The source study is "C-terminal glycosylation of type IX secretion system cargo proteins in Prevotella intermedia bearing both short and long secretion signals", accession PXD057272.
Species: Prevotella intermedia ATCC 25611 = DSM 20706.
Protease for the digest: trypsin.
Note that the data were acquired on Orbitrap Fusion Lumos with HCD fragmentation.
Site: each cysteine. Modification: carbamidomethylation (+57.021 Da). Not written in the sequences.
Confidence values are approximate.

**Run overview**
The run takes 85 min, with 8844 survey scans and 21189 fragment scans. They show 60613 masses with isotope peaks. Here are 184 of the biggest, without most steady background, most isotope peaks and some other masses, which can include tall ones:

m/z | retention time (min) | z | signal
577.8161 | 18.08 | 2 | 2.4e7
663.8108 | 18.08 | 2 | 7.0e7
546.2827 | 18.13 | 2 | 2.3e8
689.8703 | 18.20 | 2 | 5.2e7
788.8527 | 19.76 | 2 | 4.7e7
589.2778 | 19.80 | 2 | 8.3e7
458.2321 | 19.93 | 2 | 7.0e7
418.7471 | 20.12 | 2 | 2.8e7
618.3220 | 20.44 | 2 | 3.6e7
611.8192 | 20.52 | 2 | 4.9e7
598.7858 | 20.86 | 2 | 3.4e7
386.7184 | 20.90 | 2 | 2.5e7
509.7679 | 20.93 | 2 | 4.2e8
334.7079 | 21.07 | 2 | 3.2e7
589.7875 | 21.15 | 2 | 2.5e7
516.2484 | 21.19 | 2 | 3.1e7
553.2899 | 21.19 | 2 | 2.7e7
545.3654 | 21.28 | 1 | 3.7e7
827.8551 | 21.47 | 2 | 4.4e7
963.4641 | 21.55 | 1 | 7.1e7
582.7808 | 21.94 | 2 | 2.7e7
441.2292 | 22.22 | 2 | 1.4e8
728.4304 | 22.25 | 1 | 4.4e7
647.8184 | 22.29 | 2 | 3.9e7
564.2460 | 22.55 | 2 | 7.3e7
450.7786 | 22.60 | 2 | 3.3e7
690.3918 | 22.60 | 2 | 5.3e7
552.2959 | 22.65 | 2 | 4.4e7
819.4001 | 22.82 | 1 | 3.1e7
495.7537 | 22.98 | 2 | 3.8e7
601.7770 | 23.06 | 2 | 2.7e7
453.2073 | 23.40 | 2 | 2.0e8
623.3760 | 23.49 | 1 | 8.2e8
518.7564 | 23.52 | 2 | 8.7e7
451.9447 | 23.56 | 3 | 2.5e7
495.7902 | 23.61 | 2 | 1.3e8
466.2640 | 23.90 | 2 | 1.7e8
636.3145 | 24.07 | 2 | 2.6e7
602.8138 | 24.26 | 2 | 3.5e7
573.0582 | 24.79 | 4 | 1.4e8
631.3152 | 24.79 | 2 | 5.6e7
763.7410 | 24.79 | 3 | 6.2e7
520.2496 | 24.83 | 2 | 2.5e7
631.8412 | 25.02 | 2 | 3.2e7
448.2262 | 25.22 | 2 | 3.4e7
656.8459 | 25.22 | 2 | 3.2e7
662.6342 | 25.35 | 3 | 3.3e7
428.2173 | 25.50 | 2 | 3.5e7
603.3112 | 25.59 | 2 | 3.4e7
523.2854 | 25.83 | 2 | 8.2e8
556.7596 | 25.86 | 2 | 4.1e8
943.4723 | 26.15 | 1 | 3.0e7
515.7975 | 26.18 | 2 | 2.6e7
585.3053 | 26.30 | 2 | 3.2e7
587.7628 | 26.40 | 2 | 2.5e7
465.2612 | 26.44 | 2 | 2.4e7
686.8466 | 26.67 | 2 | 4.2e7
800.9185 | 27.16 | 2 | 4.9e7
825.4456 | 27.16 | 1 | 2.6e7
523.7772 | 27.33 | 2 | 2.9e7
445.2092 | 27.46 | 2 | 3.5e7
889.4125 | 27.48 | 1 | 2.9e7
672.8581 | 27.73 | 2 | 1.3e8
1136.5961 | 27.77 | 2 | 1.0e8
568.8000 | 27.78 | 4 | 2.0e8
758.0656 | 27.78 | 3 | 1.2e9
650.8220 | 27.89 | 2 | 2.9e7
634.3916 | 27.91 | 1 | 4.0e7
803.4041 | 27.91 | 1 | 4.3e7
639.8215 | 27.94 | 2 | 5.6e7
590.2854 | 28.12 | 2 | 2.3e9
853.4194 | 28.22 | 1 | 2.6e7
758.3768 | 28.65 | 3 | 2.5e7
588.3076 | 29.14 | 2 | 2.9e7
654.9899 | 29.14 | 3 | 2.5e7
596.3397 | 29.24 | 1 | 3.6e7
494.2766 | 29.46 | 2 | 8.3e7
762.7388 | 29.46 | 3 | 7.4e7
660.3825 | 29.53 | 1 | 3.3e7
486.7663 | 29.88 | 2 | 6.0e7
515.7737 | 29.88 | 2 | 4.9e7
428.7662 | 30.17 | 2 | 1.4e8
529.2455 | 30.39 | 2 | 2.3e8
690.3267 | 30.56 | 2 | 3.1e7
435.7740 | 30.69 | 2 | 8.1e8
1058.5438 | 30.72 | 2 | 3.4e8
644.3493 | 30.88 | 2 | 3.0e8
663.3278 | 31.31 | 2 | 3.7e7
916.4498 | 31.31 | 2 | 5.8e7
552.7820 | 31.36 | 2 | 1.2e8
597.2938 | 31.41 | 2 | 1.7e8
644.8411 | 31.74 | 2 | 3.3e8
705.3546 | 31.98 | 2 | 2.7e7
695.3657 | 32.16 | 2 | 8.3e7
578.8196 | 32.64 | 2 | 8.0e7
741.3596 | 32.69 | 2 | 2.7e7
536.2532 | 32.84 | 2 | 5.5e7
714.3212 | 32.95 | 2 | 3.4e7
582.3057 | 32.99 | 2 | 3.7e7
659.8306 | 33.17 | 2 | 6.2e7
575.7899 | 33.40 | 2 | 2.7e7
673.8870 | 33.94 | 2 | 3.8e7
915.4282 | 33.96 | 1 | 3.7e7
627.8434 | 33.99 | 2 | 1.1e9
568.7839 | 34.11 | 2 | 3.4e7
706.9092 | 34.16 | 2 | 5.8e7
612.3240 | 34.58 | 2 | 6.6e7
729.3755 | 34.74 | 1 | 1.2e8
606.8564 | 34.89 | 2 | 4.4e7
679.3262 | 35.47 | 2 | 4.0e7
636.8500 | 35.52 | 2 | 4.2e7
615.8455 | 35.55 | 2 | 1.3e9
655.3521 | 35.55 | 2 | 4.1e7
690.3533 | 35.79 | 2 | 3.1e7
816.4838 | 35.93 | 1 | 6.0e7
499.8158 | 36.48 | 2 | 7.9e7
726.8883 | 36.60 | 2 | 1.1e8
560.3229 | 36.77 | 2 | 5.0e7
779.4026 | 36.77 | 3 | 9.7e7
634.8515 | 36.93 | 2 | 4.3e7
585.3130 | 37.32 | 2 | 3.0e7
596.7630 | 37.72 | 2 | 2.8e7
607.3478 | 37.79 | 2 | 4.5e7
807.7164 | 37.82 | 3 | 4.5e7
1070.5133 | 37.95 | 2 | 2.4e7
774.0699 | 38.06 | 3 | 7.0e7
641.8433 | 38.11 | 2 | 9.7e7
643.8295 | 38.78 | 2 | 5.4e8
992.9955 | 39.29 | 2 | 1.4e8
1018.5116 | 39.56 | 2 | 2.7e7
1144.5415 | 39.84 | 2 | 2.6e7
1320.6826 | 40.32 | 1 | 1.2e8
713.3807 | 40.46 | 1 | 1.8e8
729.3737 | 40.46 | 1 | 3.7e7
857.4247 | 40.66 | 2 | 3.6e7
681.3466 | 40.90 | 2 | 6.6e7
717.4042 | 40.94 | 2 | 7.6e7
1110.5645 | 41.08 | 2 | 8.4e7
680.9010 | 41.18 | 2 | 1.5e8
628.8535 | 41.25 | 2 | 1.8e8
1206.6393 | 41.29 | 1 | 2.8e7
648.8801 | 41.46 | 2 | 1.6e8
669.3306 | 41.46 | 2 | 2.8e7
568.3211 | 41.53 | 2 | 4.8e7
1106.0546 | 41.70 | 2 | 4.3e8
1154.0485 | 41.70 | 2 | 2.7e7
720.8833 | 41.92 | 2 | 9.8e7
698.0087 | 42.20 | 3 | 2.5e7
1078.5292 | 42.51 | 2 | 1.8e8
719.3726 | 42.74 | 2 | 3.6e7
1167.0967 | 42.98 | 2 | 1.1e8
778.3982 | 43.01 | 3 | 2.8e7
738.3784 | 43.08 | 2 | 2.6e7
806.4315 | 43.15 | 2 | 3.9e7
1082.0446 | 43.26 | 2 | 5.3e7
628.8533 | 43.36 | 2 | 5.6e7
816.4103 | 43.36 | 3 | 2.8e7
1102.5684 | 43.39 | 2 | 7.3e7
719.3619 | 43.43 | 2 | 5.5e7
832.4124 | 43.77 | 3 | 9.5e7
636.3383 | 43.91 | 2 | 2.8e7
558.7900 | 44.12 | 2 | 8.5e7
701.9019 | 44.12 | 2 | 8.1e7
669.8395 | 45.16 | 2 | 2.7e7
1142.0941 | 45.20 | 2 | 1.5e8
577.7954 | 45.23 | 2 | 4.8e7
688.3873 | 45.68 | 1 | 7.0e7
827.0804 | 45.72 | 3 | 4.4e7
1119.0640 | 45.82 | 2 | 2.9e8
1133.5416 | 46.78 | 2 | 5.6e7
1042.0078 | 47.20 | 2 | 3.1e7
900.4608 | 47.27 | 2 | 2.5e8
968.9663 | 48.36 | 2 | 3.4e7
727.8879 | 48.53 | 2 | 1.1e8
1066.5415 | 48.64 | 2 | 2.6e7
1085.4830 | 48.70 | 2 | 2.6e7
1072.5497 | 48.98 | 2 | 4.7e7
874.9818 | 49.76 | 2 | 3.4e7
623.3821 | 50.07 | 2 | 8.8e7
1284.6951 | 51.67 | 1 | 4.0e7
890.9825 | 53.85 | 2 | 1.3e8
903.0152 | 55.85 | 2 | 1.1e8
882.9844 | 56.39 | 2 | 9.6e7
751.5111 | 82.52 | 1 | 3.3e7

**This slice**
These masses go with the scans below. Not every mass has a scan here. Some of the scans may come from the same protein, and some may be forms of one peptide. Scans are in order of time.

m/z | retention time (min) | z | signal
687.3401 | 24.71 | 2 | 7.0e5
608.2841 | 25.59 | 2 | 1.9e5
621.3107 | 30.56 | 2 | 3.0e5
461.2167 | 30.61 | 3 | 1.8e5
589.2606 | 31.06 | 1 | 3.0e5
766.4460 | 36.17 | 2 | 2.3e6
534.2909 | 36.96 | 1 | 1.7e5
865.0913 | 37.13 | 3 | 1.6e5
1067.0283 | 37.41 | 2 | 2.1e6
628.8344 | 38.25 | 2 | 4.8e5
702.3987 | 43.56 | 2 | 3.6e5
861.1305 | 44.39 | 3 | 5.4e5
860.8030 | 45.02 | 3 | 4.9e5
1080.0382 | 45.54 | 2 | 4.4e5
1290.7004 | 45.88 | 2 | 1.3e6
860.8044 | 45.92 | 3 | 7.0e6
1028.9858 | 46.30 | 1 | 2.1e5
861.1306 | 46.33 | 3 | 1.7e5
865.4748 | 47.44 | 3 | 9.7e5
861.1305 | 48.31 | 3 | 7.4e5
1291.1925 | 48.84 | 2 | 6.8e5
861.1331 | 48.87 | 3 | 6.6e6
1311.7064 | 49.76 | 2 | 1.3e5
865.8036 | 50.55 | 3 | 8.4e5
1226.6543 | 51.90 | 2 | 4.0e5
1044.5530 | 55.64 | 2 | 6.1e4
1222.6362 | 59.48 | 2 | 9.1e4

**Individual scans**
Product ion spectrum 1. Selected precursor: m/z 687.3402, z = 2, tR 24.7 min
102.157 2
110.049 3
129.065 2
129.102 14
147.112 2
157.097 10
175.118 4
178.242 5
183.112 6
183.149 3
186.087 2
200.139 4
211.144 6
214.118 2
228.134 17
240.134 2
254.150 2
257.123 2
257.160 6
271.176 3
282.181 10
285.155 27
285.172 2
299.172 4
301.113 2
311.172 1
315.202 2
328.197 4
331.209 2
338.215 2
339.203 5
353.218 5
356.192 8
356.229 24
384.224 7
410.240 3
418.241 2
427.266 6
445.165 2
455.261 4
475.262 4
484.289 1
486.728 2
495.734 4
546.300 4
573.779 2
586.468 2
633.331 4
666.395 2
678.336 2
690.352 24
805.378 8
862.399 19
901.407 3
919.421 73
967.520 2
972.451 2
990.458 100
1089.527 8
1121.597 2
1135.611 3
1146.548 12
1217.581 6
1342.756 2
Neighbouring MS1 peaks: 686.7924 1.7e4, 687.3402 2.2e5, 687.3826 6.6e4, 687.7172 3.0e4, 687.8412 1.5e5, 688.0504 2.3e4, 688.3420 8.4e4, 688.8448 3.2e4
Annotation:
175.118  y1 +R
331.209  y3 +GV
418.241  y4 +S
475.262  y5 +G
546.300  y6 +A
633.331  y7 +S
690.352  y8 +G
805.378  y9 +D
862.399  y10 +G
919.421  y11 +G
990.458  y12 +A
495.734  y12++
1089.527  y13 +V
1146.548  y14 +G
573.779  y14++
1217.581  y15 +A
157.097  b2 +GV
228.134  b3 +A
285.155  b4 +G
384.224  b5 +V
455.261  b6 +A
257.160  y2-NH3
901.407  y11-H2O
972.451  y12-H2O
486.728  y12-H2O++
129.102  a2
200.139  a3
356.229  a5
427.266  a6
678.336  precursor-H2O++
129.065  int. AG
186.087  int. AGG
299.172  int. AGVA
301.113  int. AGGD
Possible peptides:
- GVAGVAGGDGSAGSGVR	0.99

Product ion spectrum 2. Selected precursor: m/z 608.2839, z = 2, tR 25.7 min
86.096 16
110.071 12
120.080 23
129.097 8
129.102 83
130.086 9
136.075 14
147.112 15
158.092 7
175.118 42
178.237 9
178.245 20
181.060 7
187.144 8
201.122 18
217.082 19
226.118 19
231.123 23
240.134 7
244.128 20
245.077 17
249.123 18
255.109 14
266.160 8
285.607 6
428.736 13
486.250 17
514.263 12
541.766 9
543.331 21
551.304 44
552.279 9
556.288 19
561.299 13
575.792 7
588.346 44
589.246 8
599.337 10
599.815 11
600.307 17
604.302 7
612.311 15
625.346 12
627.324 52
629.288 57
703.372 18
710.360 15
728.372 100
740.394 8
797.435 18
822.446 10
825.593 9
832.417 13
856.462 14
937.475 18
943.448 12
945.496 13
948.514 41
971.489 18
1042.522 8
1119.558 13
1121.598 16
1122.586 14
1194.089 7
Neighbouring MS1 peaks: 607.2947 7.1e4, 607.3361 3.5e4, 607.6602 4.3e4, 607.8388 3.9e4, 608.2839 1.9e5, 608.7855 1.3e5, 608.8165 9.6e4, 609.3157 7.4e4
Annotation:
175.118  y1 +R
556.288  y4 +AFY
627.324  y5 +A
728.372  y6 +T
856.462  y7 +K
428.736  y7++
971.489  y8 +D
486.250  y8++
245.077  b2 +DE
589.246  b5 +DKT
158.092  y1-NH3
710.360  y6-H2O
541.766  y9-H2O++
217.082  a2
226.118  int. TAA-H2O
244.128  int. TAA
120.080  immonium F
136.075  immonium Y
Possible peptides:
- DEDKTAAFYR	0.99

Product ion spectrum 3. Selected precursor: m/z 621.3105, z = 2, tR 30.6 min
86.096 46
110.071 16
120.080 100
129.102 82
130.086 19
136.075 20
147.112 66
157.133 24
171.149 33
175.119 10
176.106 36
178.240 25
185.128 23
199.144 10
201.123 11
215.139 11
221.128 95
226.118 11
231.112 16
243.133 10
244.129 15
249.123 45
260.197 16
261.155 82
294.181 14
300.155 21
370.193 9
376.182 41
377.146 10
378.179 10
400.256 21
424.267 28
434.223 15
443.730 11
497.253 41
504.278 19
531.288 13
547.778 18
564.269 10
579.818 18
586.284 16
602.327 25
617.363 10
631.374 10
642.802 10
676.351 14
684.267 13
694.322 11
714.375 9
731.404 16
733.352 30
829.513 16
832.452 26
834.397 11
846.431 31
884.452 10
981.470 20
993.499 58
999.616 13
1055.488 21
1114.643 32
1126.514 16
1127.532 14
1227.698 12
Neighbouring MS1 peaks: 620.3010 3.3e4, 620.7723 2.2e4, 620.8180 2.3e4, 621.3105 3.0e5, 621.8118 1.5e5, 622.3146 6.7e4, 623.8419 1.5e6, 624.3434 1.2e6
Annotation:
147.112  y1 +K
261.155  y2 +N
376.182  y3 +D
504.278  y4 +K
617.363  y5 +L
731.404  y6 +N
846.431  y7 +D
993.499  y8 +F
497.253  y8++
547.778  y9++ +T
249.123  b2 +FT
981.470  b8
129.102  y1-H2O
130.086  y1-NH3
244.129  y2-NH3
714.375  y6-NH3
231.112  b2-H2O
378.179  b3-H2O
221.128  a2
377.146  int. FDN
86.096  immonium L/I
120.080  immonium F
Possible peptides:
- FTFDNLKDNK	0.99

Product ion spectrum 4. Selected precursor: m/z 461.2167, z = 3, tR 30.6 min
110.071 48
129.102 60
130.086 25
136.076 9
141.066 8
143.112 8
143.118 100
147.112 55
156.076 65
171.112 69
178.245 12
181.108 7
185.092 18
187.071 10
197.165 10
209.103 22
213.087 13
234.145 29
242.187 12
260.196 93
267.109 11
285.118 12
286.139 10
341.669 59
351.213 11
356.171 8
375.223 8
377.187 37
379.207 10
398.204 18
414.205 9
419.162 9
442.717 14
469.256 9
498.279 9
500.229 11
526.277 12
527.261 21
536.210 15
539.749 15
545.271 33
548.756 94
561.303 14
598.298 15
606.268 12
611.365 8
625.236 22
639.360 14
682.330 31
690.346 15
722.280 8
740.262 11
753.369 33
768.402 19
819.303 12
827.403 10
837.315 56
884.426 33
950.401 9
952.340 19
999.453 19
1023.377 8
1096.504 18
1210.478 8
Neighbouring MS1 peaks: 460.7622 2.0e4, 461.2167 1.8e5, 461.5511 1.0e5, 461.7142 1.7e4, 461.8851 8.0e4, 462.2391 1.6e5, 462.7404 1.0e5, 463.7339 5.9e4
Annotation:
147.112  y1 +K
260.196  y2 +L
375.223  y3 +D
561.303  y4 +W
690.346  y5 +E
827.403  y6 +H
414.205  y6++
884.426  y7 +G
442.717  y7++
999.453  y8 +D
500.229  y8++
1096.504  y9 +P
548.756  y9++
606.268  y10++ +D
171.112  b2 +VA
286.139  b3 +D
129.102  y1-H2O
130.086  y1-NH3
242.187  y2-H2O
539.749  y9-H2O++
143.118  a2
185.092  int. DP-CO
187.071  int. AD
213.087  int. DP
267.109  int. HE
536.210  int. PDGHE
110.071  immonium H
Possible peptides:
- VADPDGHEWDLK	0.99

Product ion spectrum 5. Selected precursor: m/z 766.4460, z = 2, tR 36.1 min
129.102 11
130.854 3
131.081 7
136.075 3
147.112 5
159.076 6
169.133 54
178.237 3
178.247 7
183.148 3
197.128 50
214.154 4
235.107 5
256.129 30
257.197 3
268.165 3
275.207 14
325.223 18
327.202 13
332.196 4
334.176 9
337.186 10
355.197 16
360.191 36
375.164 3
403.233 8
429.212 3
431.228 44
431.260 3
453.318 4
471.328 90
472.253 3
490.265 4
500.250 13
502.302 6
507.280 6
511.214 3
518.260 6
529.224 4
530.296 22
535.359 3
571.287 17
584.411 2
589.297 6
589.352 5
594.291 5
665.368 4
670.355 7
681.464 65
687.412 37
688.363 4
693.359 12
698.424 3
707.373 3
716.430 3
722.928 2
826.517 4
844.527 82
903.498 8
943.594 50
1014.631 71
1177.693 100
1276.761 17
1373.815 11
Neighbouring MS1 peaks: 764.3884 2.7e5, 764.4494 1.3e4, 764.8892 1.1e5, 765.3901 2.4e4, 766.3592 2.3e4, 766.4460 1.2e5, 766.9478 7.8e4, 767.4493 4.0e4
Annotation:
147.112  y1 +K
275.207  y2 +K
471.328  y4 +PV
584.411  y5 +I
681.464  y6 +P
844.527  y7 +Y
943.594  y8 +V
1014.631  y9 +A
1177.693  y10 +Y
589.352  y10++
1276.761  y11 +V
1373.815  y12 +P
687.412  y12++
722.928  y13++ +A
159.076  b2 +SA
256.129  b3 +P
355.197  b4 +V
518.260  b5 +Y
589.297  b6 +A
688.363  b7 +V
129.102  y1-H2O
257.197  y2-H2O
453.318  y4-H2O
337.186  b4-H2O
500.250  b5-H2O
571.287  b6-H2O
670.355  b7-H2O
131.081  a2
327.202  a4
490.265  a5
169.133  int. PV-CO
197.128  int. PV
235.107  int. YA
268.165  int. APV
325.223  int. PVK
334.176  int. VYA
360.191  int. PVY
431.228  int. APVY
530.296  int. PVYAV
535.359  int. PIPVK
693.359  int. PVYAVY
136.075  immonium Y
Possible peptides:
- SAPVYAVYPIPVKK	0.99

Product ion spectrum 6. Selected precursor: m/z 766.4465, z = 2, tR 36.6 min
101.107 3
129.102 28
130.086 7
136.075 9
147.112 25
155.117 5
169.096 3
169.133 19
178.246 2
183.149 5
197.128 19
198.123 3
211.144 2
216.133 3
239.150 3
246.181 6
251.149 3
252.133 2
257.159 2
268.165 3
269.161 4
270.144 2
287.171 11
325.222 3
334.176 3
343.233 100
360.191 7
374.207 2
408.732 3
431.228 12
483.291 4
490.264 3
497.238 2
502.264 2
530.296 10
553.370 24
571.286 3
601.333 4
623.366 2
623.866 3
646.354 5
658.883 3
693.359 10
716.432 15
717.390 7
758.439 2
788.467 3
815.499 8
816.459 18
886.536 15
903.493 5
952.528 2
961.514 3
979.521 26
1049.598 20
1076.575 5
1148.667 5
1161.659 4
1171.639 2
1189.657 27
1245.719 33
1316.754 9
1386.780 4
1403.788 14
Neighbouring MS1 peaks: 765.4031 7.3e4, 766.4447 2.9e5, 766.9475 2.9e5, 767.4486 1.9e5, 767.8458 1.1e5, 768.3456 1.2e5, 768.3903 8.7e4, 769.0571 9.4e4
Annotation:
147.112  y1 +K
246.181  y2 +V
343.233  y3 +P
553.370  y5 +PI
716.432  y6 +Y
815.499  y7 +V
886.536  y8 +A
1049.598  y9 +Y
1148.667  y10 +V
1245.719  y11 +P
623.366  y11++
1316.754  y12 +A
658.883  y12++
1403.788  y13 +S
216.133  b2 +KS
287.171  b3 +A
483.291  b5 +PV
646.354  b6 +Y
717.390  b7 +A
816.459  b8 +V
408.732  b8++
979.521  b9 +Y
490.264  b9++
1076.575  b10 +P
1189.657  b11 +I
129.102  y1-H2O
130.086  y1-NH3
325.222  y3-H2O
198.123  b2-H2O
269.161  b3-H2O
270.144  b3-NH3
961.514  b9-H2O
1171.639  b11-H2O
101.107  a1
788.467  a8
1161.659  a11
169.096  int. AP
169.133  int. PV-CO
183.149  int. PI-CO
197.128  int. PV
211.144  int. PI
268.165  int. APV
334.176  int. VYA
360.191  int. PVY
374.207  int. YPI
431.228  int. APVY
497.238  int. YAVY
530.296  int. PVYAV
693.359  int. PVYAVY
136.075  immonium Y
623.866  y11++ isotope
Possible peptides:
- KSAPVYAVYPIPVK	0.99

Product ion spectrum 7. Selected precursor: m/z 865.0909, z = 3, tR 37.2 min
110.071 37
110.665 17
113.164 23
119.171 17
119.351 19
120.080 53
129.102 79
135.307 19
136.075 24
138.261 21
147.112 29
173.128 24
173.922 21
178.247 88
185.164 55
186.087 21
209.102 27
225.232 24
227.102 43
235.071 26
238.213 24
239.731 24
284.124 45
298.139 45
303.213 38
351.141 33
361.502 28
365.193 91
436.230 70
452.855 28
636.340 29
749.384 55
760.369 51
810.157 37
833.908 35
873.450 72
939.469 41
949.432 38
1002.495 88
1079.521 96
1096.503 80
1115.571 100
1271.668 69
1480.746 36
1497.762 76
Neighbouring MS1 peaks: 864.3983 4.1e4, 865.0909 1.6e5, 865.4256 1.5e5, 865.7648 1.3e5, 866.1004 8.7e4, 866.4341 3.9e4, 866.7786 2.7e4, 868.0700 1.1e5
Annotation:
147.112  y1 +K
303.213  y2 +R
760.369  y6
873.450  y7 +L
1002.495  y8 +E
1115.571  y9 +I
1271.668  y11 +GV
636.340  y11++
1497.762  y13 +PE
749.384  y13++
1079.521  y19++
365.193  b3 +LNH
436.230  b4 +A
949.432  b9
1096.503  b10 +F
129.102  y1-H2O
1480.746  y13-NH3
209.102  int. HA
227.102  int. PE
284.124  int. PEG
298.139  int. APE
110.071  immonium H
120.080  immonium F
Possible peptides:
- LNHAPEATDFPEGVIELNNNDRK	0.99

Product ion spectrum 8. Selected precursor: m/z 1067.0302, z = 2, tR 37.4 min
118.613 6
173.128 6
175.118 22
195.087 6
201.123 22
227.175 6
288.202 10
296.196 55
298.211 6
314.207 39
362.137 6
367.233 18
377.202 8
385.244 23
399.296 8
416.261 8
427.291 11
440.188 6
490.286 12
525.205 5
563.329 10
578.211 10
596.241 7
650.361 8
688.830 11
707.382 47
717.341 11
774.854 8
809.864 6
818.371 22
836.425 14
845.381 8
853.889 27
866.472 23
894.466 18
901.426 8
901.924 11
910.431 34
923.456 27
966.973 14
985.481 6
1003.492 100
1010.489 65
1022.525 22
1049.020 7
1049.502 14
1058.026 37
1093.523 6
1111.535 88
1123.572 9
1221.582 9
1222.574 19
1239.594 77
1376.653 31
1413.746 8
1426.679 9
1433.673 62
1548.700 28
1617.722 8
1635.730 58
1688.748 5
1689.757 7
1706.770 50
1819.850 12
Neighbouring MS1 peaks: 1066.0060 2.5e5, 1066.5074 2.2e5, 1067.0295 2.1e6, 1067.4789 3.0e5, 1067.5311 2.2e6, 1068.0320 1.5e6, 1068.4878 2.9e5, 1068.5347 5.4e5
Annotation:
175.118  y1 +R
288.202  y2 +I
416.261  y3 +Q
563.329  y4 +F
650.361  y5 +S
707.382  y6 +G
836.425  y7 +E
923.456  y8 +S
1010.489  y9 +S
1111.535  y10 +T
1239.594  y11 +Q
1376.653  y12 +H
688.830  y12++
1433.673  y13 +G
717.341  y13++
1548.700  y14 +D
774.854  y14++
1635.730  y15 +S
818.371  y15++
1706.770  y16 +A
853.889  y16++
1819.850  y17 +L
910.431  y17++
966.973  y18++ +I
201.123  b2 +IS
314.207  b3 +I
427.291  b4 +L
894.466  b9
1022.525  b10 +Q
1123.572  b11 +T
1426.679  b14 +SSE
1093.523  y10-H2O
1221.582  y11-H2O
1222.574  y11-NH3
1617.722  y15-H2O
809.864  y15-NH3++
1688.748  y16-H2O
1689.757  y16-NH3
845.381  y16-NH3++
901.426  y17-H2O++
901.924  y17-NH3++
296.196  b3-H2O
173.128  a2
399.296  a4
866.472  a9
1058.026  precursor-H2O++
195.087  int. GH
227.175  int. IL
298.211  int. ILA
385.244  int. SILA
Possible peptides:
- ISILASDGHQTSSEGSFQIR	0.99

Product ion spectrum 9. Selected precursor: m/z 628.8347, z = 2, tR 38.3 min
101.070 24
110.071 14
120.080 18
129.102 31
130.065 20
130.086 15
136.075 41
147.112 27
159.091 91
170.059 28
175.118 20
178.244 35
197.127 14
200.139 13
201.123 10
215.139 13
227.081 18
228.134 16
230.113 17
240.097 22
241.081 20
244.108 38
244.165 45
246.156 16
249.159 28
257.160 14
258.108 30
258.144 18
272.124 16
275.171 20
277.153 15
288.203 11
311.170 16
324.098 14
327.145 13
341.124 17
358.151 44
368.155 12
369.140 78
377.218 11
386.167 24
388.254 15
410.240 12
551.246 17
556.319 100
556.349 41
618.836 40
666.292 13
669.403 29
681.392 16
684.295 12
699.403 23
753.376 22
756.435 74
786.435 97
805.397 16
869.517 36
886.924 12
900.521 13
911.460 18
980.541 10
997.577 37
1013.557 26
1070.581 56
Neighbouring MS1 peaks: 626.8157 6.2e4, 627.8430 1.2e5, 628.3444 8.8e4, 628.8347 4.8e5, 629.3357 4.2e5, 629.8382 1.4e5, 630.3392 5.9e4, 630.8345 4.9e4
Annotation:
147.112  y1 +K
275.171  y2 +Q
388.254  y3 +I
556.349  y5 +PA
699.403  y6 +E[+14.0157]
786.435  y7 +S
1013.557  y9 +NL
1070.581  y10 +G
244.108  b2 +WG
358.151  b3 +N
129.102  y1-H2O
130.086  y1-NH3
257.160  y2-H2O
258.144  y2-NH3
681.392  y6-H2O
341.124  b3-NH3
684.295  b6-NH3
410.240  int. PAIQ
101.070  immonium Q
159.091  immonium W
Possible peptides:
- WGNLSE[+14.0157]PAIQK	0.90

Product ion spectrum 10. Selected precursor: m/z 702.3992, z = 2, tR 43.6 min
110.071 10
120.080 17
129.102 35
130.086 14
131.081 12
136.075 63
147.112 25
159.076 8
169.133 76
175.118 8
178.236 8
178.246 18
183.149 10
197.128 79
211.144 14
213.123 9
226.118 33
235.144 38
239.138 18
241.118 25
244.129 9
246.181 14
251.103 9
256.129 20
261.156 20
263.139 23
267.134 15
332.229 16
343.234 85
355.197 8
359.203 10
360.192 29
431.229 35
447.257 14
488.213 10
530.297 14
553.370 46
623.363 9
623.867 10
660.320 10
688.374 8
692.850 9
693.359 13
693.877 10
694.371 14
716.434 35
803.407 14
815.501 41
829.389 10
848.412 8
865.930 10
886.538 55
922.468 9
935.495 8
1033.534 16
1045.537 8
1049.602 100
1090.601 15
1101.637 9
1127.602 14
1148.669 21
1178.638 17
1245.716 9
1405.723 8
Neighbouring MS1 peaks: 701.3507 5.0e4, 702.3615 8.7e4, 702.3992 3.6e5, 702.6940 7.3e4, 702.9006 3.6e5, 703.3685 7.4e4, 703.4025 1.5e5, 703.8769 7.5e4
Relative to scan 5, the neutral mass is about 128.09 Da lighter. The peaks in common include that scan's b2, b3, b4 and y1. Moved by the same mass: scan 5's y4 to 343.234 (y3 here), y6 to 553.370 (y5 here), y7 to 716.434 (y6 here), y8 to 815.501 (y7 here), y9 to 886.538 (y8 here).
Annotation:
147.112  y1 +K
246.181  y2 +V
343.234  y3 +P
553.370  y5 +PI
716.434  y6 +Y
815.501  y7 +V
886.538  y8 +A
1049.602  y9 +Y
1148.669  y10 +V
1245.716  y11 +P
623.363  y11++
159.076  b2 +SA
256.129  b3 +P
355.197  b4 +V
129.102  y1-H2O
130.086  y1-NH3
131.081  a2
169.133  int. PV-CO
183.149  int. PI-CO
197.128  int. PV
211.144  int. PI
235.144  int. VY-CO
263.139  int. VY
360.192  int. PVY
431.229  int. APVY
530.297  int. PVYAV
693.359  int. PVYAVY
136.075  immonium Y
623.867  y11++ isotope
Possible peptides:
- SAPVYAVYPIPVK	0.99

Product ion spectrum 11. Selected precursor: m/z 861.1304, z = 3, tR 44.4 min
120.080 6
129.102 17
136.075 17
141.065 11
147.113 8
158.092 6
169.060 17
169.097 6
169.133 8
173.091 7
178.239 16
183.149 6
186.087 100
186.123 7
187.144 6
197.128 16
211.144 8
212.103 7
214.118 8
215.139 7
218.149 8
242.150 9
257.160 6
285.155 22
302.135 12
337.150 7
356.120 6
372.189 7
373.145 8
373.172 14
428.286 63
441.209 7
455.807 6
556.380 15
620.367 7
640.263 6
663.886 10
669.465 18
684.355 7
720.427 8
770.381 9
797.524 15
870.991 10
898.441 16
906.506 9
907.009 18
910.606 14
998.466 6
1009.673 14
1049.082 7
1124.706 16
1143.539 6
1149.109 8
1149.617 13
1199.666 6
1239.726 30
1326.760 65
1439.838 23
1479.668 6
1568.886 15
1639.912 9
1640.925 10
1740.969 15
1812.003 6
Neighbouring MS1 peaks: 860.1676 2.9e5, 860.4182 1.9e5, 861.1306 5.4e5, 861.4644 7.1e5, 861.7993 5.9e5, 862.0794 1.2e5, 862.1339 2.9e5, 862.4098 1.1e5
Annotation:
147.113  y1 +K
218.149  y2 +A
428.286  y4 +PL
556.380  y5 +K
669.465  y6 +L
797.524  y7 +Q
910.606  y8 +L
455.807  y8++
1009.673  y9 +V
1124.706  y10 +D
1239.726  y11 +N[+0.9840]
620.367  y11++
1326.760  y12 +S
663.886  y12++
1439.838  y13 +I
720.427  y13++
1568.886  y14 +E
1639.912  y15 +A
1740.969  y16 +T
870.991  y16++
1812.003  y17 +A
906.506  y17++
1149.109  y22++
186.087  b2 +AN
285.155  b3 +V
372.189  b4 +S
770.381  b8
129.102  y1-H2O
169.060  b2-NH3
640.263  b7-NH3
158.092  a2
257.160  a3
173.091  int. AT
183.149  int. PL-CO
186.123  int. NV-CO
211.144  int. PL
214.118  int. NV
242.150  int. LQ
302.135  int. TAE
373.145  int. SNGN
373.172  int. ATAE
907.009  y17++ isotope
1149.617  y22++ isotope
1640.925  y15 isotope
Possible peptides:
- ANVSNGNIATAEISN[+0.9840]DVLQLKPLAK	0.99

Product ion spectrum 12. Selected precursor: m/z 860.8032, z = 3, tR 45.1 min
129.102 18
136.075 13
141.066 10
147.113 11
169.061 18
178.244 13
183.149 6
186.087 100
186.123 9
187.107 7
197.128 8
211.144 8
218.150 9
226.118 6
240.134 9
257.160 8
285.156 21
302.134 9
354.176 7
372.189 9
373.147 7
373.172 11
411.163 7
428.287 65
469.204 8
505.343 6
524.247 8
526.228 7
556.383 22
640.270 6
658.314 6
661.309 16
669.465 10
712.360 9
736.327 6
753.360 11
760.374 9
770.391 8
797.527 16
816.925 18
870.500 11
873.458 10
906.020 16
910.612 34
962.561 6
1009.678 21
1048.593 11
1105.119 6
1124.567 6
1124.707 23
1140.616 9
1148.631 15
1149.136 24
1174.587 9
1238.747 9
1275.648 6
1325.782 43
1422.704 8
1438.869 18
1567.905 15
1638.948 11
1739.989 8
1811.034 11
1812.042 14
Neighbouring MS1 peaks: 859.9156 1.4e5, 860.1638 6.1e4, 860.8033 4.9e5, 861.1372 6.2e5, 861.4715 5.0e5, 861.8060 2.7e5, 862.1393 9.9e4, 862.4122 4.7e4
Compared with scan 11, the neutral mass is about 0.98 Da lighter. Recurring here: scan 11's y2, y4, y5, y6, y7, y8, y9 and y10. Moved by the same mass: that scan's y11 to 1238.747, y12 to 1325.782, y13 to 1438.869, y14 to 1567.905, y15 to 1638.948.
Annotation:
147.113  y1 +K
218.150  y2 +A
428.287  y4 +PL
556.383  y5 +K
669.465  y6 +L
797.527  y7 +Q
910.612  y8 +L
1009.678  y9 +V
505.343  y9++
1124.707  y10 +D
1238.747  y11 +N
1325.782  y12 +S
1438.869  y13 +I
1567.905  y14 +E
1638.948  y15 +A
1739.989  y16 +T
870.500  y16++
1811.034  y17 +A
906.020  y17++
962.561  y18++ +I
1105.119  y21++ +NGN
1148.631  y22++ +S
186.087  b2 +AN
285.156  b3 +V
372.189  b4 +S
129.102  y1-H2O
169.061  b2-NH3
354.176  b4-H2O
469.204  b5-NH3
526.228  b6-NH3
640.270  b7-NH3
753.360  b8-NH3
257.160  a3
183.149  int. PL-CO
187.107  int. VS
211.144  int. PL
302.134  int. TAE
373.147  int. SNGN
373.172  int. ATAE
1149.136  y22++ isotope
1812.042  y17 isotope
Possible peptides:
- ANVSNGNIATAEISNDVLQLKPLAK	0.99

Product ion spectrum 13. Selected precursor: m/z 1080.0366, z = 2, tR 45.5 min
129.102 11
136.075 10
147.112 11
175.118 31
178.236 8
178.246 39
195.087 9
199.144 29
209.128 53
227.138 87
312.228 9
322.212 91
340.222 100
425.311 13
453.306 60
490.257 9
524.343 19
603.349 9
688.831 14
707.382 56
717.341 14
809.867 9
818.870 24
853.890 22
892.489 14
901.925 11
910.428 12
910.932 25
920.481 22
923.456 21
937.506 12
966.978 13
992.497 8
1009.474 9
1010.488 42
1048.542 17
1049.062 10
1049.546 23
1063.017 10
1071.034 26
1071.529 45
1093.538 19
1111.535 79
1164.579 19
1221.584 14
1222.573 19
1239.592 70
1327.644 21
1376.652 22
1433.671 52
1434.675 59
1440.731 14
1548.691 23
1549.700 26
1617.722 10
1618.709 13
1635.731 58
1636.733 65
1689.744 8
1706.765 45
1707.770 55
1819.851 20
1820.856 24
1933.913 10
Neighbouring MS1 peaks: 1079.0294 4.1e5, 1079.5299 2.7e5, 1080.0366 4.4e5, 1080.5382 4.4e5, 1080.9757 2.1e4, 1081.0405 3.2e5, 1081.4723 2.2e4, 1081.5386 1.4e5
Against scan 8, the neutral mass is about 26.01 Da heavier. Shared peaks include scan 8's y13++, y14, y15, y16, y16++, y17, y17++ and y18++. Shifted by that mass: scan 8's b2 to 227.138, b3 to 340.222, b4 to 453.306, b9 to 920.481, b10 to 1048.542.
Annotation:
175.118  y1 +R
707.382  y6
923.456  y8 +SE
1010.488  y9 +S
1111.535  y10 +T
1239.592  y11 +Q
1376.652  y12 +H
688.831  y12++
1433.671  y13 +G
717.341  y13++
1548.691  y14 +D
1635.731  y15 +S
1706.765  y16 +A
853.890  y16++
1819.851  y17 +L
910.428  y17++
966.978  y18++ +I
227.138  b2 +[+26.0157]-IS
340.222  b3 +I
453.306  b4 +L
524.343  b5 +A
920.481  b9
1048.542  b10 +Q
1221.584  y11-H2O
1222.573  y11-NH3
1617.722  y15-H2O
1618.709  y15-NH3
1689.744  y16-NH3
901.925  y17-NH3++
209.128  b2-H2O
322.212  b3-H2O
1434.675  b14-H2O
199.144  a2
312.228  a3
425.311  a4
892.489  a9
1071.034  precursor-H2O++
1071.529  precursor-NH3++
195.087  int. GH
910.932  y17++ isotope
1549.700  y14 isotope
1636.733  y15 isotope
1707.770  y16 isotope
1820.856  y17 isotope
Possible peptides:
- [+26.0157]-ISILASDGHQTSSEGSFQIR	0.90

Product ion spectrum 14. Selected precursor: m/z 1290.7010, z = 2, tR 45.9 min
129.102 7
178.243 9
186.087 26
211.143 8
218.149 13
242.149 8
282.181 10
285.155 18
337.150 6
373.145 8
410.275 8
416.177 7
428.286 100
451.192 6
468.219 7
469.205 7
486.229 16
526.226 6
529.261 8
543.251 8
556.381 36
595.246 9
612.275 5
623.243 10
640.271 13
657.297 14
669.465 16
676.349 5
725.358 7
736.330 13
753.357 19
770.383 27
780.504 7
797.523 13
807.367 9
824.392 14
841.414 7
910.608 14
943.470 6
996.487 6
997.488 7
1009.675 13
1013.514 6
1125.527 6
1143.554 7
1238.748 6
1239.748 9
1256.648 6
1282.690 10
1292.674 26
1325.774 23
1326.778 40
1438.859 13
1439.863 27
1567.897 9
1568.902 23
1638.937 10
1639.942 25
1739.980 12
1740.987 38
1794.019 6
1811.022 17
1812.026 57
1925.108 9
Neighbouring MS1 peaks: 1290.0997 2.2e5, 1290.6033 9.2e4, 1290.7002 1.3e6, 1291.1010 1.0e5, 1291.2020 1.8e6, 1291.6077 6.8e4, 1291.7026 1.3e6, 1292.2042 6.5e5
The same neutral mass as scan 12, in a different charge state. The peaks in common include that scan's y9, y11, y12, y13, y14, y15, y16 and y17.
Annotation:
218.149  y2 +AK
428.286  y4 +PL
556.381  y5 +K
669.465  y6 +L
797.523  y7 +Q
910.608  y8 +L
1009.675  y9 +V
1238.748  y11 +ND
1325.774  y12 +S
1438.859  y13 +I
1567.897  y14 +E
1638.937  y15 +A
1739.980  y16 +T
1811.022  y17 +A
186.087  b2 +AN
285.155  b3 +V
486.229  b5 +SN
543.251  b6 +G
657.297  b7 +N
770.383  b8 +I
841.414  b9 +A
129.102  y1-H2O
410.275  y4-H2O
468.219  b5-H2O
469.205  b5-NH3
526.226  b6-NH3
640.271  b7-NH3
753.357  b8-NH3
824.392  b9-NH3
211.143  int. PL
242.149  int. LQ
282.181  int. PLA
373.145  int. SNGN
416.177  int. SNDV
Possible peptides:
- ANVSNGNIATAEISNDVLQLKPLAK	0.99

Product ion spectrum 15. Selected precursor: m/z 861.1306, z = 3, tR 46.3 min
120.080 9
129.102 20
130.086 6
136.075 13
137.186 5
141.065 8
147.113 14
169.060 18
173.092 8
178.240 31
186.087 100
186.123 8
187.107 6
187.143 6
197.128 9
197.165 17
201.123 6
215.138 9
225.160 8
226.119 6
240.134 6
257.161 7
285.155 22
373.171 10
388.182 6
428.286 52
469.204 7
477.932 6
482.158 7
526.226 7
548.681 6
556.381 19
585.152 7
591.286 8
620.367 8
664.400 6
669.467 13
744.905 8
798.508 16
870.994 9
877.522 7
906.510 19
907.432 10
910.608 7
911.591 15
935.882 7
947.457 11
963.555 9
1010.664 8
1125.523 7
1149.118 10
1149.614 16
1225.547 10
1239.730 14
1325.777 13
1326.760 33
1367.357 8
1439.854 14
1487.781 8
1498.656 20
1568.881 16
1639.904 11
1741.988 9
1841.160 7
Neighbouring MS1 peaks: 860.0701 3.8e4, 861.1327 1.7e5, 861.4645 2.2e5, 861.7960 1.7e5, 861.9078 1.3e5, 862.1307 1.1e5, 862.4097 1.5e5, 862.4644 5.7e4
The same precursor as scan 11, but 2 min later. A modification may sit on another residue here, which would move the fragments between the two sites. Shared peaks include scan 11's y11, y11++, y12, y13, y14, y16++, y17++ and y22++.
Annotation:
147.113  y1 +K
428.286  y4 +PLA
556.381  y5 +K
669.467  y6 +L
798.508  y7 +Q[+0.9840]
911.591  y8 +L
1010.664  y9 +V
1239.730  y11 +ND
620.367  y11++
1326.760  y12 +S
1439.854  y13 +I
1568.881  y14 +E
870.994  y16++ +TA
906.510  y17++ +A
1149.118  y22++
186.087  b2 +AN
285.155  b3 +V
129.102  y1-H2O
130.086  y1-NH3
201.123  y2-NH3
169.060  b2-NH3
469.204  b5-NH3
526.226  b6-NH3
1125.523  b12-NH3
257.161  a3
173.092  int. AT
187.107  int. VS
373.171  int. ATAE
1149.614  y22++ isotope
Possible peptides:
- ANVSNGNIATAEISNDVLQ[+0.9840]LKPLAK	0.99

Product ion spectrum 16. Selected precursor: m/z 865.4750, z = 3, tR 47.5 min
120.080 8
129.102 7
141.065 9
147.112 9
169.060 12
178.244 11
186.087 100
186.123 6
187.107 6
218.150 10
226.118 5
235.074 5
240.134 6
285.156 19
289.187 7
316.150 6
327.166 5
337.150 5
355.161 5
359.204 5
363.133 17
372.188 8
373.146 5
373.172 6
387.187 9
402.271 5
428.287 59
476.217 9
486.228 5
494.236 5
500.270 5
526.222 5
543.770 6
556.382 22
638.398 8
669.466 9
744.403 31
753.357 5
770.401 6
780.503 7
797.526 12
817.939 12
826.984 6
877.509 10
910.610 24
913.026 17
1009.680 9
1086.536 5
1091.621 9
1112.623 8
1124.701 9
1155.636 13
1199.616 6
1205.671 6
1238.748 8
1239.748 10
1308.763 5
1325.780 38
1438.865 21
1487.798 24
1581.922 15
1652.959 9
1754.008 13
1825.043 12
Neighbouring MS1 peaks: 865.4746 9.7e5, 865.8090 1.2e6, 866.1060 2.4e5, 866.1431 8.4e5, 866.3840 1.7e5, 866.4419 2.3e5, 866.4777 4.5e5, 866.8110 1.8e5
Annotation:
147.112  y1 +K
218.150  y2 +A
428.287  y4 +PL
556.382  y5 +K
669.466  y6 +L
797.526  y7 +Q
910.610  y8 +L
1581.922  y14
1652.959  y15 +A
826.984  y15++
1754.008  y16 +T
877.509  y16++
1825.043  y17 +A
913.026  y17++
1155.636  y22++
186.087  b2 +AN
285.156  b3 +V
372.188  b4 +S
486.228  b5 +N
129.102  y1-H2O
780.503  y7-NH3
169.060  b2-NH3
355.161  b4-NH3
526.222  b6-NH3
753.357  b8-NH3
187.107  int. VS
373.146  int. SNGN
373.172  int. ATAE
Possible peptides:
- ANVSNGNIATAEISNDILQLKPLAK	0.99
Probably co-isolated: M[+15.9949]SQLLDSAVFPGNQGGPLEHVIAAK/3 at m/z 865.78, with b2 235.074, y3 289.187, b3 363.133, y4 402.271, b4 476.217, y6 638.398, y11 1091.621, y15 1487.798

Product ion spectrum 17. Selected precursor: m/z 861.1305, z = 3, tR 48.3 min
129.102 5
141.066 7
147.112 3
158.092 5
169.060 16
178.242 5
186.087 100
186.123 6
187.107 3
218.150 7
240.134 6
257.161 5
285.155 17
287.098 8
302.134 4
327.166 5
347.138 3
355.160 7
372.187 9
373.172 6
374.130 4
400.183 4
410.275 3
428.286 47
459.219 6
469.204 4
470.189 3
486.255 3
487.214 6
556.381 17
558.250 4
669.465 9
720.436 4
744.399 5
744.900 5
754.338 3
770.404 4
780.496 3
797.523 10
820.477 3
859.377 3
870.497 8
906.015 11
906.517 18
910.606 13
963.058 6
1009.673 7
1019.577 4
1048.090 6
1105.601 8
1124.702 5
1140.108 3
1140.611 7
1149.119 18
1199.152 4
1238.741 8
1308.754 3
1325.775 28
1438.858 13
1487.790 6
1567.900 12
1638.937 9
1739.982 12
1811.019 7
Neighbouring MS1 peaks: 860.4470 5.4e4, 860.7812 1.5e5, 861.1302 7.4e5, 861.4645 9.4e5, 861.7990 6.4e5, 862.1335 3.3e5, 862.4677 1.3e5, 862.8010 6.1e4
The same precursor as scan 15, but 2 min later. A modification may sit on another residue here, which would move the fragments between the two sites. Recurring here: that scan's b2, b3, y1, y4, y5, y6 and y22++.
Annotation:
147.112  y1 +K
218.150  y2 +A
428.286  y4 +PL
556.381  y5 +K
669.465  y6 +L
797.523  y7 +Q
910.606  y8 +L
1009.673  y9 +V
1124.702  y10 +D
1238.741  y11 +N
1325.775  y12 +S
1438.858  y13 +I
1567.900  y14 +E
1638.937  y15 +A
1739.982  y16 +T
870.497  y16++
1811.019  y17 +A
906.015  y17++
1019.577  y19++ +NI
1048.090  y20++ +G
1105.601  y21++ +N[+0.9840]
1149.119  y22++ +S
186.087  b2 +AN
285.155  b3 +V
372.187  b4 +S
487.214  b5 +N[+0.9840]
129.102  y1-H2O
410.275  y4-H2O
780.496  y7-NH3
1308.754  y12-NH3
1140.108  y22-H2O++
1140.611  y22-NH3++
169.060  b2-NH3
355.160  b4-NH3
469.204  b5-H2O
470.189  b5-NH3
754.338  b8-NH3
158.092  a2
257.161  a3
459.219  a5
187.107  int. VS
287.098  int. N[+0.9840]GN
302.134  int. VSN[+0.9840]
373.172  int. ATAE
374.130  int. SN[+0.9840]GN
400.183  int. N[+0.9840]GNI
906.517  y17++ isotope
Possible peptides:
- ANVSN[+0.9840]GNIATAEISNDVLQLKPLAK	0.98

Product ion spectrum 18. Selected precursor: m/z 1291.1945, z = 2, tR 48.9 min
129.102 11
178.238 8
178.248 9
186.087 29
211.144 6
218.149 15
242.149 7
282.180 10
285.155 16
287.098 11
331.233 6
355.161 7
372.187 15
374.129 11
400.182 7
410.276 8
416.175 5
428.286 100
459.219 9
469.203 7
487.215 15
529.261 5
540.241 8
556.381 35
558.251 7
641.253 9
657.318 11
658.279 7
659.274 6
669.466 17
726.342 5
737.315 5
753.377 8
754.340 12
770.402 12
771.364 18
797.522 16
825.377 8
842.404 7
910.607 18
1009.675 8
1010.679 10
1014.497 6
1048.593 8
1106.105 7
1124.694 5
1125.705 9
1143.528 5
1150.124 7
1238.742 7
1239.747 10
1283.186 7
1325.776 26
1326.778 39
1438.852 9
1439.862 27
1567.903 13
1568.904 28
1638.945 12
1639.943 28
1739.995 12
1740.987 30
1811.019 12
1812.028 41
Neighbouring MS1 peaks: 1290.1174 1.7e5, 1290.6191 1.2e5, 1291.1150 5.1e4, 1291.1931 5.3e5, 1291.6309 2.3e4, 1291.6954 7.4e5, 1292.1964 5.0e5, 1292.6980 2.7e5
The same neutral mass as scan 15, in a different charge state, but 3 min later. A modification may sit on another residue here, which would move the fragments between the two sites. Shared peaks include that scan's b2, b3, y4, y5 and y6.
Annotation:
218.149  y2 +AK
331.233  y3 +L
428.286  y4 +P
556.381  y5 +K
669.466  y6 +L
797.522  y7 +Q
910.607  y8 +L
1009.675  y9 +V
1124.694  y10 +D
1238.742  y11 +N
1325.776  y12 +S
1438.852  y13 +I
1567.903  y14 +E
1638.945  y15 +A
1739.995  y16 +T
1811.019  y17 +A
186.087  b2 +AN
285.155  b3 +V
372.187  b4 +S
487.215  b5 +N[+0.9840]
658.279  b7 +GN
771.364  b8 +I
842.404  b9 +A
1143.528  b12 +TAE
129.102  y1-H2O
410.276  y4-H2O
355.161  b4-NH3
469.203  b5-H2O
641.253  b7-NH3
754.340  b8-NH3
825.377  b9-NH3
459.219  a5
211.144  int. PL
242.149  int. LQ
282.180  int. PLA
287.098  int. N[+0.9840]GN
374.129  int. SN[+0.9840]GN
400.182  int. N[+0.9840]GNI
416.175  int. NVSN[+0.9840]
1239.747  y11 isotope
1326.778  y12 isotope
Possible peptides:
- ANVSN[+0.9840]GNIATAEISNDVLQLKPLAK	0.98

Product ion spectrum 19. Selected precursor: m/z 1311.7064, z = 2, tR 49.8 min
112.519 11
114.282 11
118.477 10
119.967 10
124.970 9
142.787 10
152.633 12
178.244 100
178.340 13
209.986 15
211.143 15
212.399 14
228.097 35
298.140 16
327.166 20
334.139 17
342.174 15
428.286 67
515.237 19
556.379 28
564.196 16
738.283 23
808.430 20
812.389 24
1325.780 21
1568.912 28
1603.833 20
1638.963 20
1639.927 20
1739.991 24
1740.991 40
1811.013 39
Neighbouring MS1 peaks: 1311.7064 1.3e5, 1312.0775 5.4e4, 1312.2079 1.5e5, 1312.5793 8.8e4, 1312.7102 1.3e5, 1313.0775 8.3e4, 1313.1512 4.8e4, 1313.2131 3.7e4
Annotation:
428.286  y4
556.379  y5 +K
1325.780  y12
1739.991  y16
1811.013  y17 +A
228.097  b2 +[+42.0106]-AN
327.166  b3 +V
812.389  b8
1740.991  y16 isotope
Possible peptides:
- [+42.0106]-ANVSNGNIATAEISNDVLQLKPLAK	0.30

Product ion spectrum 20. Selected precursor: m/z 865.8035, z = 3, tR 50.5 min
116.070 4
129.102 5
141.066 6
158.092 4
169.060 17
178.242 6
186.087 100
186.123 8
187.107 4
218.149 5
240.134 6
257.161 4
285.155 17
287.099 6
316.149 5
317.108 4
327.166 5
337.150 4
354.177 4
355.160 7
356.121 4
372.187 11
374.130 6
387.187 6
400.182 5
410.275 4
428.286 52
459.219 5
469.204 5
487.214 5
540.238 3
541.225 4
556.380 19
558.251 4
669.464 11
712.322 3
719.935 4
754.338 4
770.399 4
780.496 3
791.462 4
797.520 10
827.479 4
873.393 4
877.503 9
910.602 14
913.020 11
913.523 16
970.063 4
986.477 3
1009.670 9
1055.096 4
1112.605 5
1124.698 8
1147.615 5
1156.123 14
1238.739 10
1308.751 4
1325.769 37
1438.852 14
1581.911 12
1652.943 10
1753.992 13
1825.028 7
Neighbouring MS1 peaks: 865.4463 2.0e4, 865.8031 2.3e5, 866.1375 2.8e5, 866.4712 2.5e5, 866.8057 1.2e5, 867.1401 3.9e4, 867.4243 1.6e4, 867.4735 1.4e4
Against scan 16, the neutral mass is about 0.99 Da heavier. Shared peaks include that scan's y7, y8, y14, y15, y16, y16++, y17 and y17++. Shifted by that mass, divided by the ion's charge: scan 16's b5 to 487.214, y22++ to 1156.123.
Annotation:
218.149  y2 +AK
428.286  y4 +PL
556.380  y5 +K
669.464  y6 +L
797.520  y7 +Q
910.602  y8 +L
1581.911  y14
791.462  y14++
1652.943  y15 +A
1753.992  y16 +T
877.503  y16++
1825.028  y17 +A
913.020  y17++
1055.096  y20++ +GNI
1112.605  y21++ +N[+0.9840]
1156.123  y22++ +S
186.087  b2 +AN
285.155  b3 +V
372.187  b4 +S
487.214  b5 +N[+0.9840]
129.102  y1-H2O
410.275  y4-H2O
780.496  y7-NH3
1147.615  y22-NH3++
169.060  b2-NH3
354.177  b4-H2O
355.160  b4-NH3
469.204  b5-H2O
754.338  b8-NH3
158.092  a2
257.161  a3
459.219  a5
187.107  int. VS
287.099  int. N[+0.9840]GN
317.108  int. SND
374.130  int. SN[+0.9840]GN
400.182  int. N[+0.9840]GNI
913.523  y17++ isotope
Possible peptides:
- ANVSN[+0.9840]GNIATAEISNDILQLKPLAK	0.99

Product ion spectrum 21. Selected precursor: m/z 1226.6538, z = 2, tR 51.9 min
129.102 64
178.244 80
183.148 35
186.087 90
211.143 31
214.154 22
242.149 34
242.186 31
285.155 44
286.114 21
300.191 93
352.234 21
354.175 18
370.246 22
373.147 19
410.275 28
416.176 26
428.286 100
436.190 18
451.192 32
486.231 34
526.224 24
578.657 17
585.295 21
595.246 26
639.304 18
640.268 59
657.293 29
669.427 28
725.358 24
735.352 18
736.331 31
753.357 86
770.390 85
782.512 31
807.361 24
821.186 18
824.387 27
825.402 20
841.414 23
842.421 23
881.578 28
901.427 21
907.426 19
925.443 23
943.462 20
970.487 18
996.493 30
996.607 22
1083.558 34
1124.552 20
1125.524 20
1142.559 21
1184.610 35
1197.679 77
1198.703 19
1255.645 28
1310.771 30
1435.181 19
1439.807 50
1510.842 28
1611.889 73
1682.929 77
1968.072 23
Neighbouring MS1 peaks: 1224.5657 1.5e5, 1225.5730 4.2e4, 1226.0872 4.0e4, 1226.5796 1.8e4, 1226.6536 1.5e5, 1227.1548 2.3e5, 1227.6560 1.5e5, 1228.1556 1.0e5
Relative to scan 14, the neutral mass is about 128.09 Da lighter. The peaks in common include scan 14's b2, b3, b5, b7 and b9. Moved by the same mass: that scan's y4 to 300.191 (y3 here), y5 to 428.286 (y4 here), y7 to 669.427 (y6 here), y8 to 782.512 (y7 here), y9 to 881.578 (y8 here).
Annotation:
300.191  y3 +PLA
428.286  y4 +K
669.427  y6 +QL
782.512  y7 +L
881.578  y8 +V
996.607  y9 +D
1197.679  y11 +SN
1310.771  y12 +I
1439.807  y13 +E
1510.842  y14 +A
1611.889  y15 +T
1682.929  y16 +A
186.087  b2 +AN
285.155  b3 +V
486.231  b5 +SN
657.293  b7 +GN
841.414  b9 +IA
410.275  y4-H2O
354.175  b4-H2O
526.224  b6-NH3
640.268  b7-NH3
753.357  b8-NH3
824.387  b9-NH3
925.443  b10-NH3
1125.524  b12-NH3
183.148  int. PL-CO
211.143  int. PL
214.154  int. LQ-CO
242.149  int. LQ
242.186  int. LK
286.114  int. NGN
370.246  int. QLK
373.147  int. SNGN
416.176  int. SNDV
842.421  b9 isotope
Possible peptides:
- ANVSNGNIATAEISNDVLQLKPLA	0.99

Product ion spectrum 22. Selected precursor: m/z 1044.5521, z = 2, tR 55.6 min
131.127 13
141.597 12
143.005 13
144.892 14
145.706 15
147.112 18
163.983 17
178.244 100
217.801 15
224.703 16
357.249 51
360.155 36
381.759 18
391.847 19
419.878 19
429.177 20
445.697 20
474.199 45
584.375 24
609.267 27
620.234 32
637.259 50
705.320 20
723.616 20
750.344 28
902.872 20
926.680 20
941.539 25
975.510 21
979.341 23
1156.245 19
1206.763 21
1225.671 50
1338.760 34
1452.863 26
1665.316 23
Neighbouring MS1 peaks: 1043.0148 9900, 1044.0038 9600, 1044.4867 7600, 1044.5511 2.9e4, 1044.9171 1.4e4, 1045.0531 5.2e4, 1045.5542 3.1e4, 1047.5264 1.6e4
Annotation:
147.112  y1 +K
357.249  y3 +PL
584.375  y5 +NI
1225.671  y12
1338.760  y13 +I
360.155  b3 +PFD
474.199  b4 +N
637.259  b5 +Y
750.344  b6 +I
620.234  b5-NH3
609.267  a5
Possible peptides:
- PFDNYIIGLDEGAVNIPLK	0.45
- PFDNYILGLDEGAVNIPLK	0.45

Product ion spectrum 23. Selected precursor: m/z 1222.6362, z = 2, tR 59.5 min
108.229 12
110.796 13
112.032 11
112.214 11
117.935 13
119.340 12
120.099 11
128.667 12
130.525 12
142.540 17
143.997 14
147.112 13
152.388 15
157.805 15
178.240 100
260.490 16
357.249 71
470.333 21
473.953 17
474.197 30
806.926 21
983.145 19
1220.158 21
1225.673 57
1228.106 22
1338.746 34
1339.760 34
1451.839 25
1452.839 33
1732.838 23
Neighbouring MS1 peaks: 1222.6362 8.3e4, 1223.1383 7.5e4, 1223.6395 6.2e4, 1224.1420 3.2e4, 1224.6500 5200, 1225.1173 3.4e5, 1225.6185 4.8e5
Annotation:
147.112  y1 +K
357.249  y3 +PL
470.333  y4 +I
1225.673  y12
1338.746  y13 +I
1451.839  y14 +I
474.197  int. NPFD
1339.760  y13 isotope
1452.839  y14 isotope
Possible peptides:
- LENPFDNYIIGLDEGAVNIPLK	0.45
- LENPFDNYILGLDEGAVNIPLK	0.45

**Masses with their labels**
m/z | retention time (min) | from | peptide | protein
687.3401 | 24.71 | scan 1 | GVAGVAGGDGSAGSGVR | a variant or close relative of Peptidase (A0A2A6EGU5)
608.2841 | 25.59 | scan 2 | DEDKTAAFYR | Peptidase (A0A2A6EGU5)
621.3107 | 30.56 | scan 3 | FTFDNLKDNK | Peptidase (A0A2A6EGU5)
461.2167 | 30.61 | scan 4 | VADPDGHEWDLK | Peptidase (A0A2A6EGU5)
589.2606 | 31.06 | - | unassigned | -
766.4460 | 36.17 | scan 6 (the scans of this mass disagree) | KSAPVYAVYPIPVK | Peptidase (A0A2A6EGU5)
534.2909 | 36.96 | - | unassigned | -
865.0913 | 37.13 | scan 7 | LNHAPEATDFPEGVIELNNNDRK | Peptidase (A0A2A6EGU5)
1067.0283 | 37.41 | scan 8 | ISILASDGHQTSSEGSFQIR | Peptidase (A0A2A6EGU5)
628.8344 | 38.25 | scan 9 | WGNLSE[+14.0157]PAIQK | Peptidase (A0A2A6EGU5)
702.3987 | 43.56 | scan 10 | SAPVYAVYPIPVK | Peptidase (A0A2A6EGU5)
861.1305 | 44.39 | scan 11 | ANVSNGNIATAEISN[+0.9840]DVLQLKPLAK | Peptidase (A0A2A6EGU5)
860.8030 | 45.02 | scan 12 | ANVSNGNIATAEISNDVLQLKPLAK | Peptidase (A0A2A6EGU5)
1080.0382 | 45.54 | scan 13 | [+26.0157]-ISILASDGHQTSSEGSFQIR | Peptidase (A0A2A6EGU5)
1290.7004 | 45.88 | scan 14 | ANVSNGNIATAEISNDVLQLKPLAK | Peptidase (A0A2A6EGU5)
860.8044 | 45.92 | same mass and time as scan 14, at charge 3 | ANVSNGNIATAEISNDVLQLKPLAK | Peptidase (A0A2A6EGU5)
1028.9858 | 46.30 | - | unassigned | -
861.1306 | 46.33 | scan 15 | ANVSNGNIATAEISNDVLQ[+0.9840]LKPLAK | Peptidase (A0A2A6EGU5)
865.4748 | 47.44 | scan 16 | ANVSNGNIATAEISNDILQLKPLAK | a variant or close relative of Peptidase (A0A2A6EGU5)
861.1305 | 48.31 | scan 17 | ANVSN[+0.9840]GNIATAEISNDVLQLKPLAK | Peptidase (A0A2A6EGU5)
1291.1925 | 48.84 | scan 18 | ANVSN[+0.9840]GNIATAEISNDVLQLKPLAK | Peptidase (A0A2A6EGU5)
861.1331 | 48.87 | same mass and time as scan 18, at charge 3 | ANVSN[+0.9840]GNIATAEISNDVLQLKPLAK | Peptidase (A0A2A6EGU5)
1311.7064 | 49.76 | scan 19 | [+42.0106]-ANVSNGNIATAEISNDVLQLKPLAK (only a guess) | Peptidase (A0A2A6EGU5), if the peptide is right
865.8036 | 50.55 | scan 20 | ANVSN[+0.9840]GNIATAEISNDILQLKPLAK | a variant or close relative of Peptidase (A0A2A6EGU5)
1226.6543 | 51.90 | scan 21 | ANVSNGNIATAEISNDVLQLKPLA | Peptidase (A0A2A6EGU5)
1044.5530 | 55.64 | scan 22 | PFDNYIIGLDEGAVNIPLK (I or L uncertain) | Peptidase (A0A2A6EGU5)
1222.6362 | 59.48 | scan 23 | LENPFDNYIIGLDEGAVNIPLK (I or L uncertain) | Peptidase (A0A2A6EGU5)

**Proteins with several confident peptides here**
- Scans 1, 2, 3, 4, 5, 6, 7, 8, 9, 10, 11, 12, 13, 14, 15, 16, 17, 18, 20, 21, 22 and 23: 15 peptides of Peptidase (CLI71_03815, A0A2A6EGU5) or of its close relatives. Scan 19 may belong here too.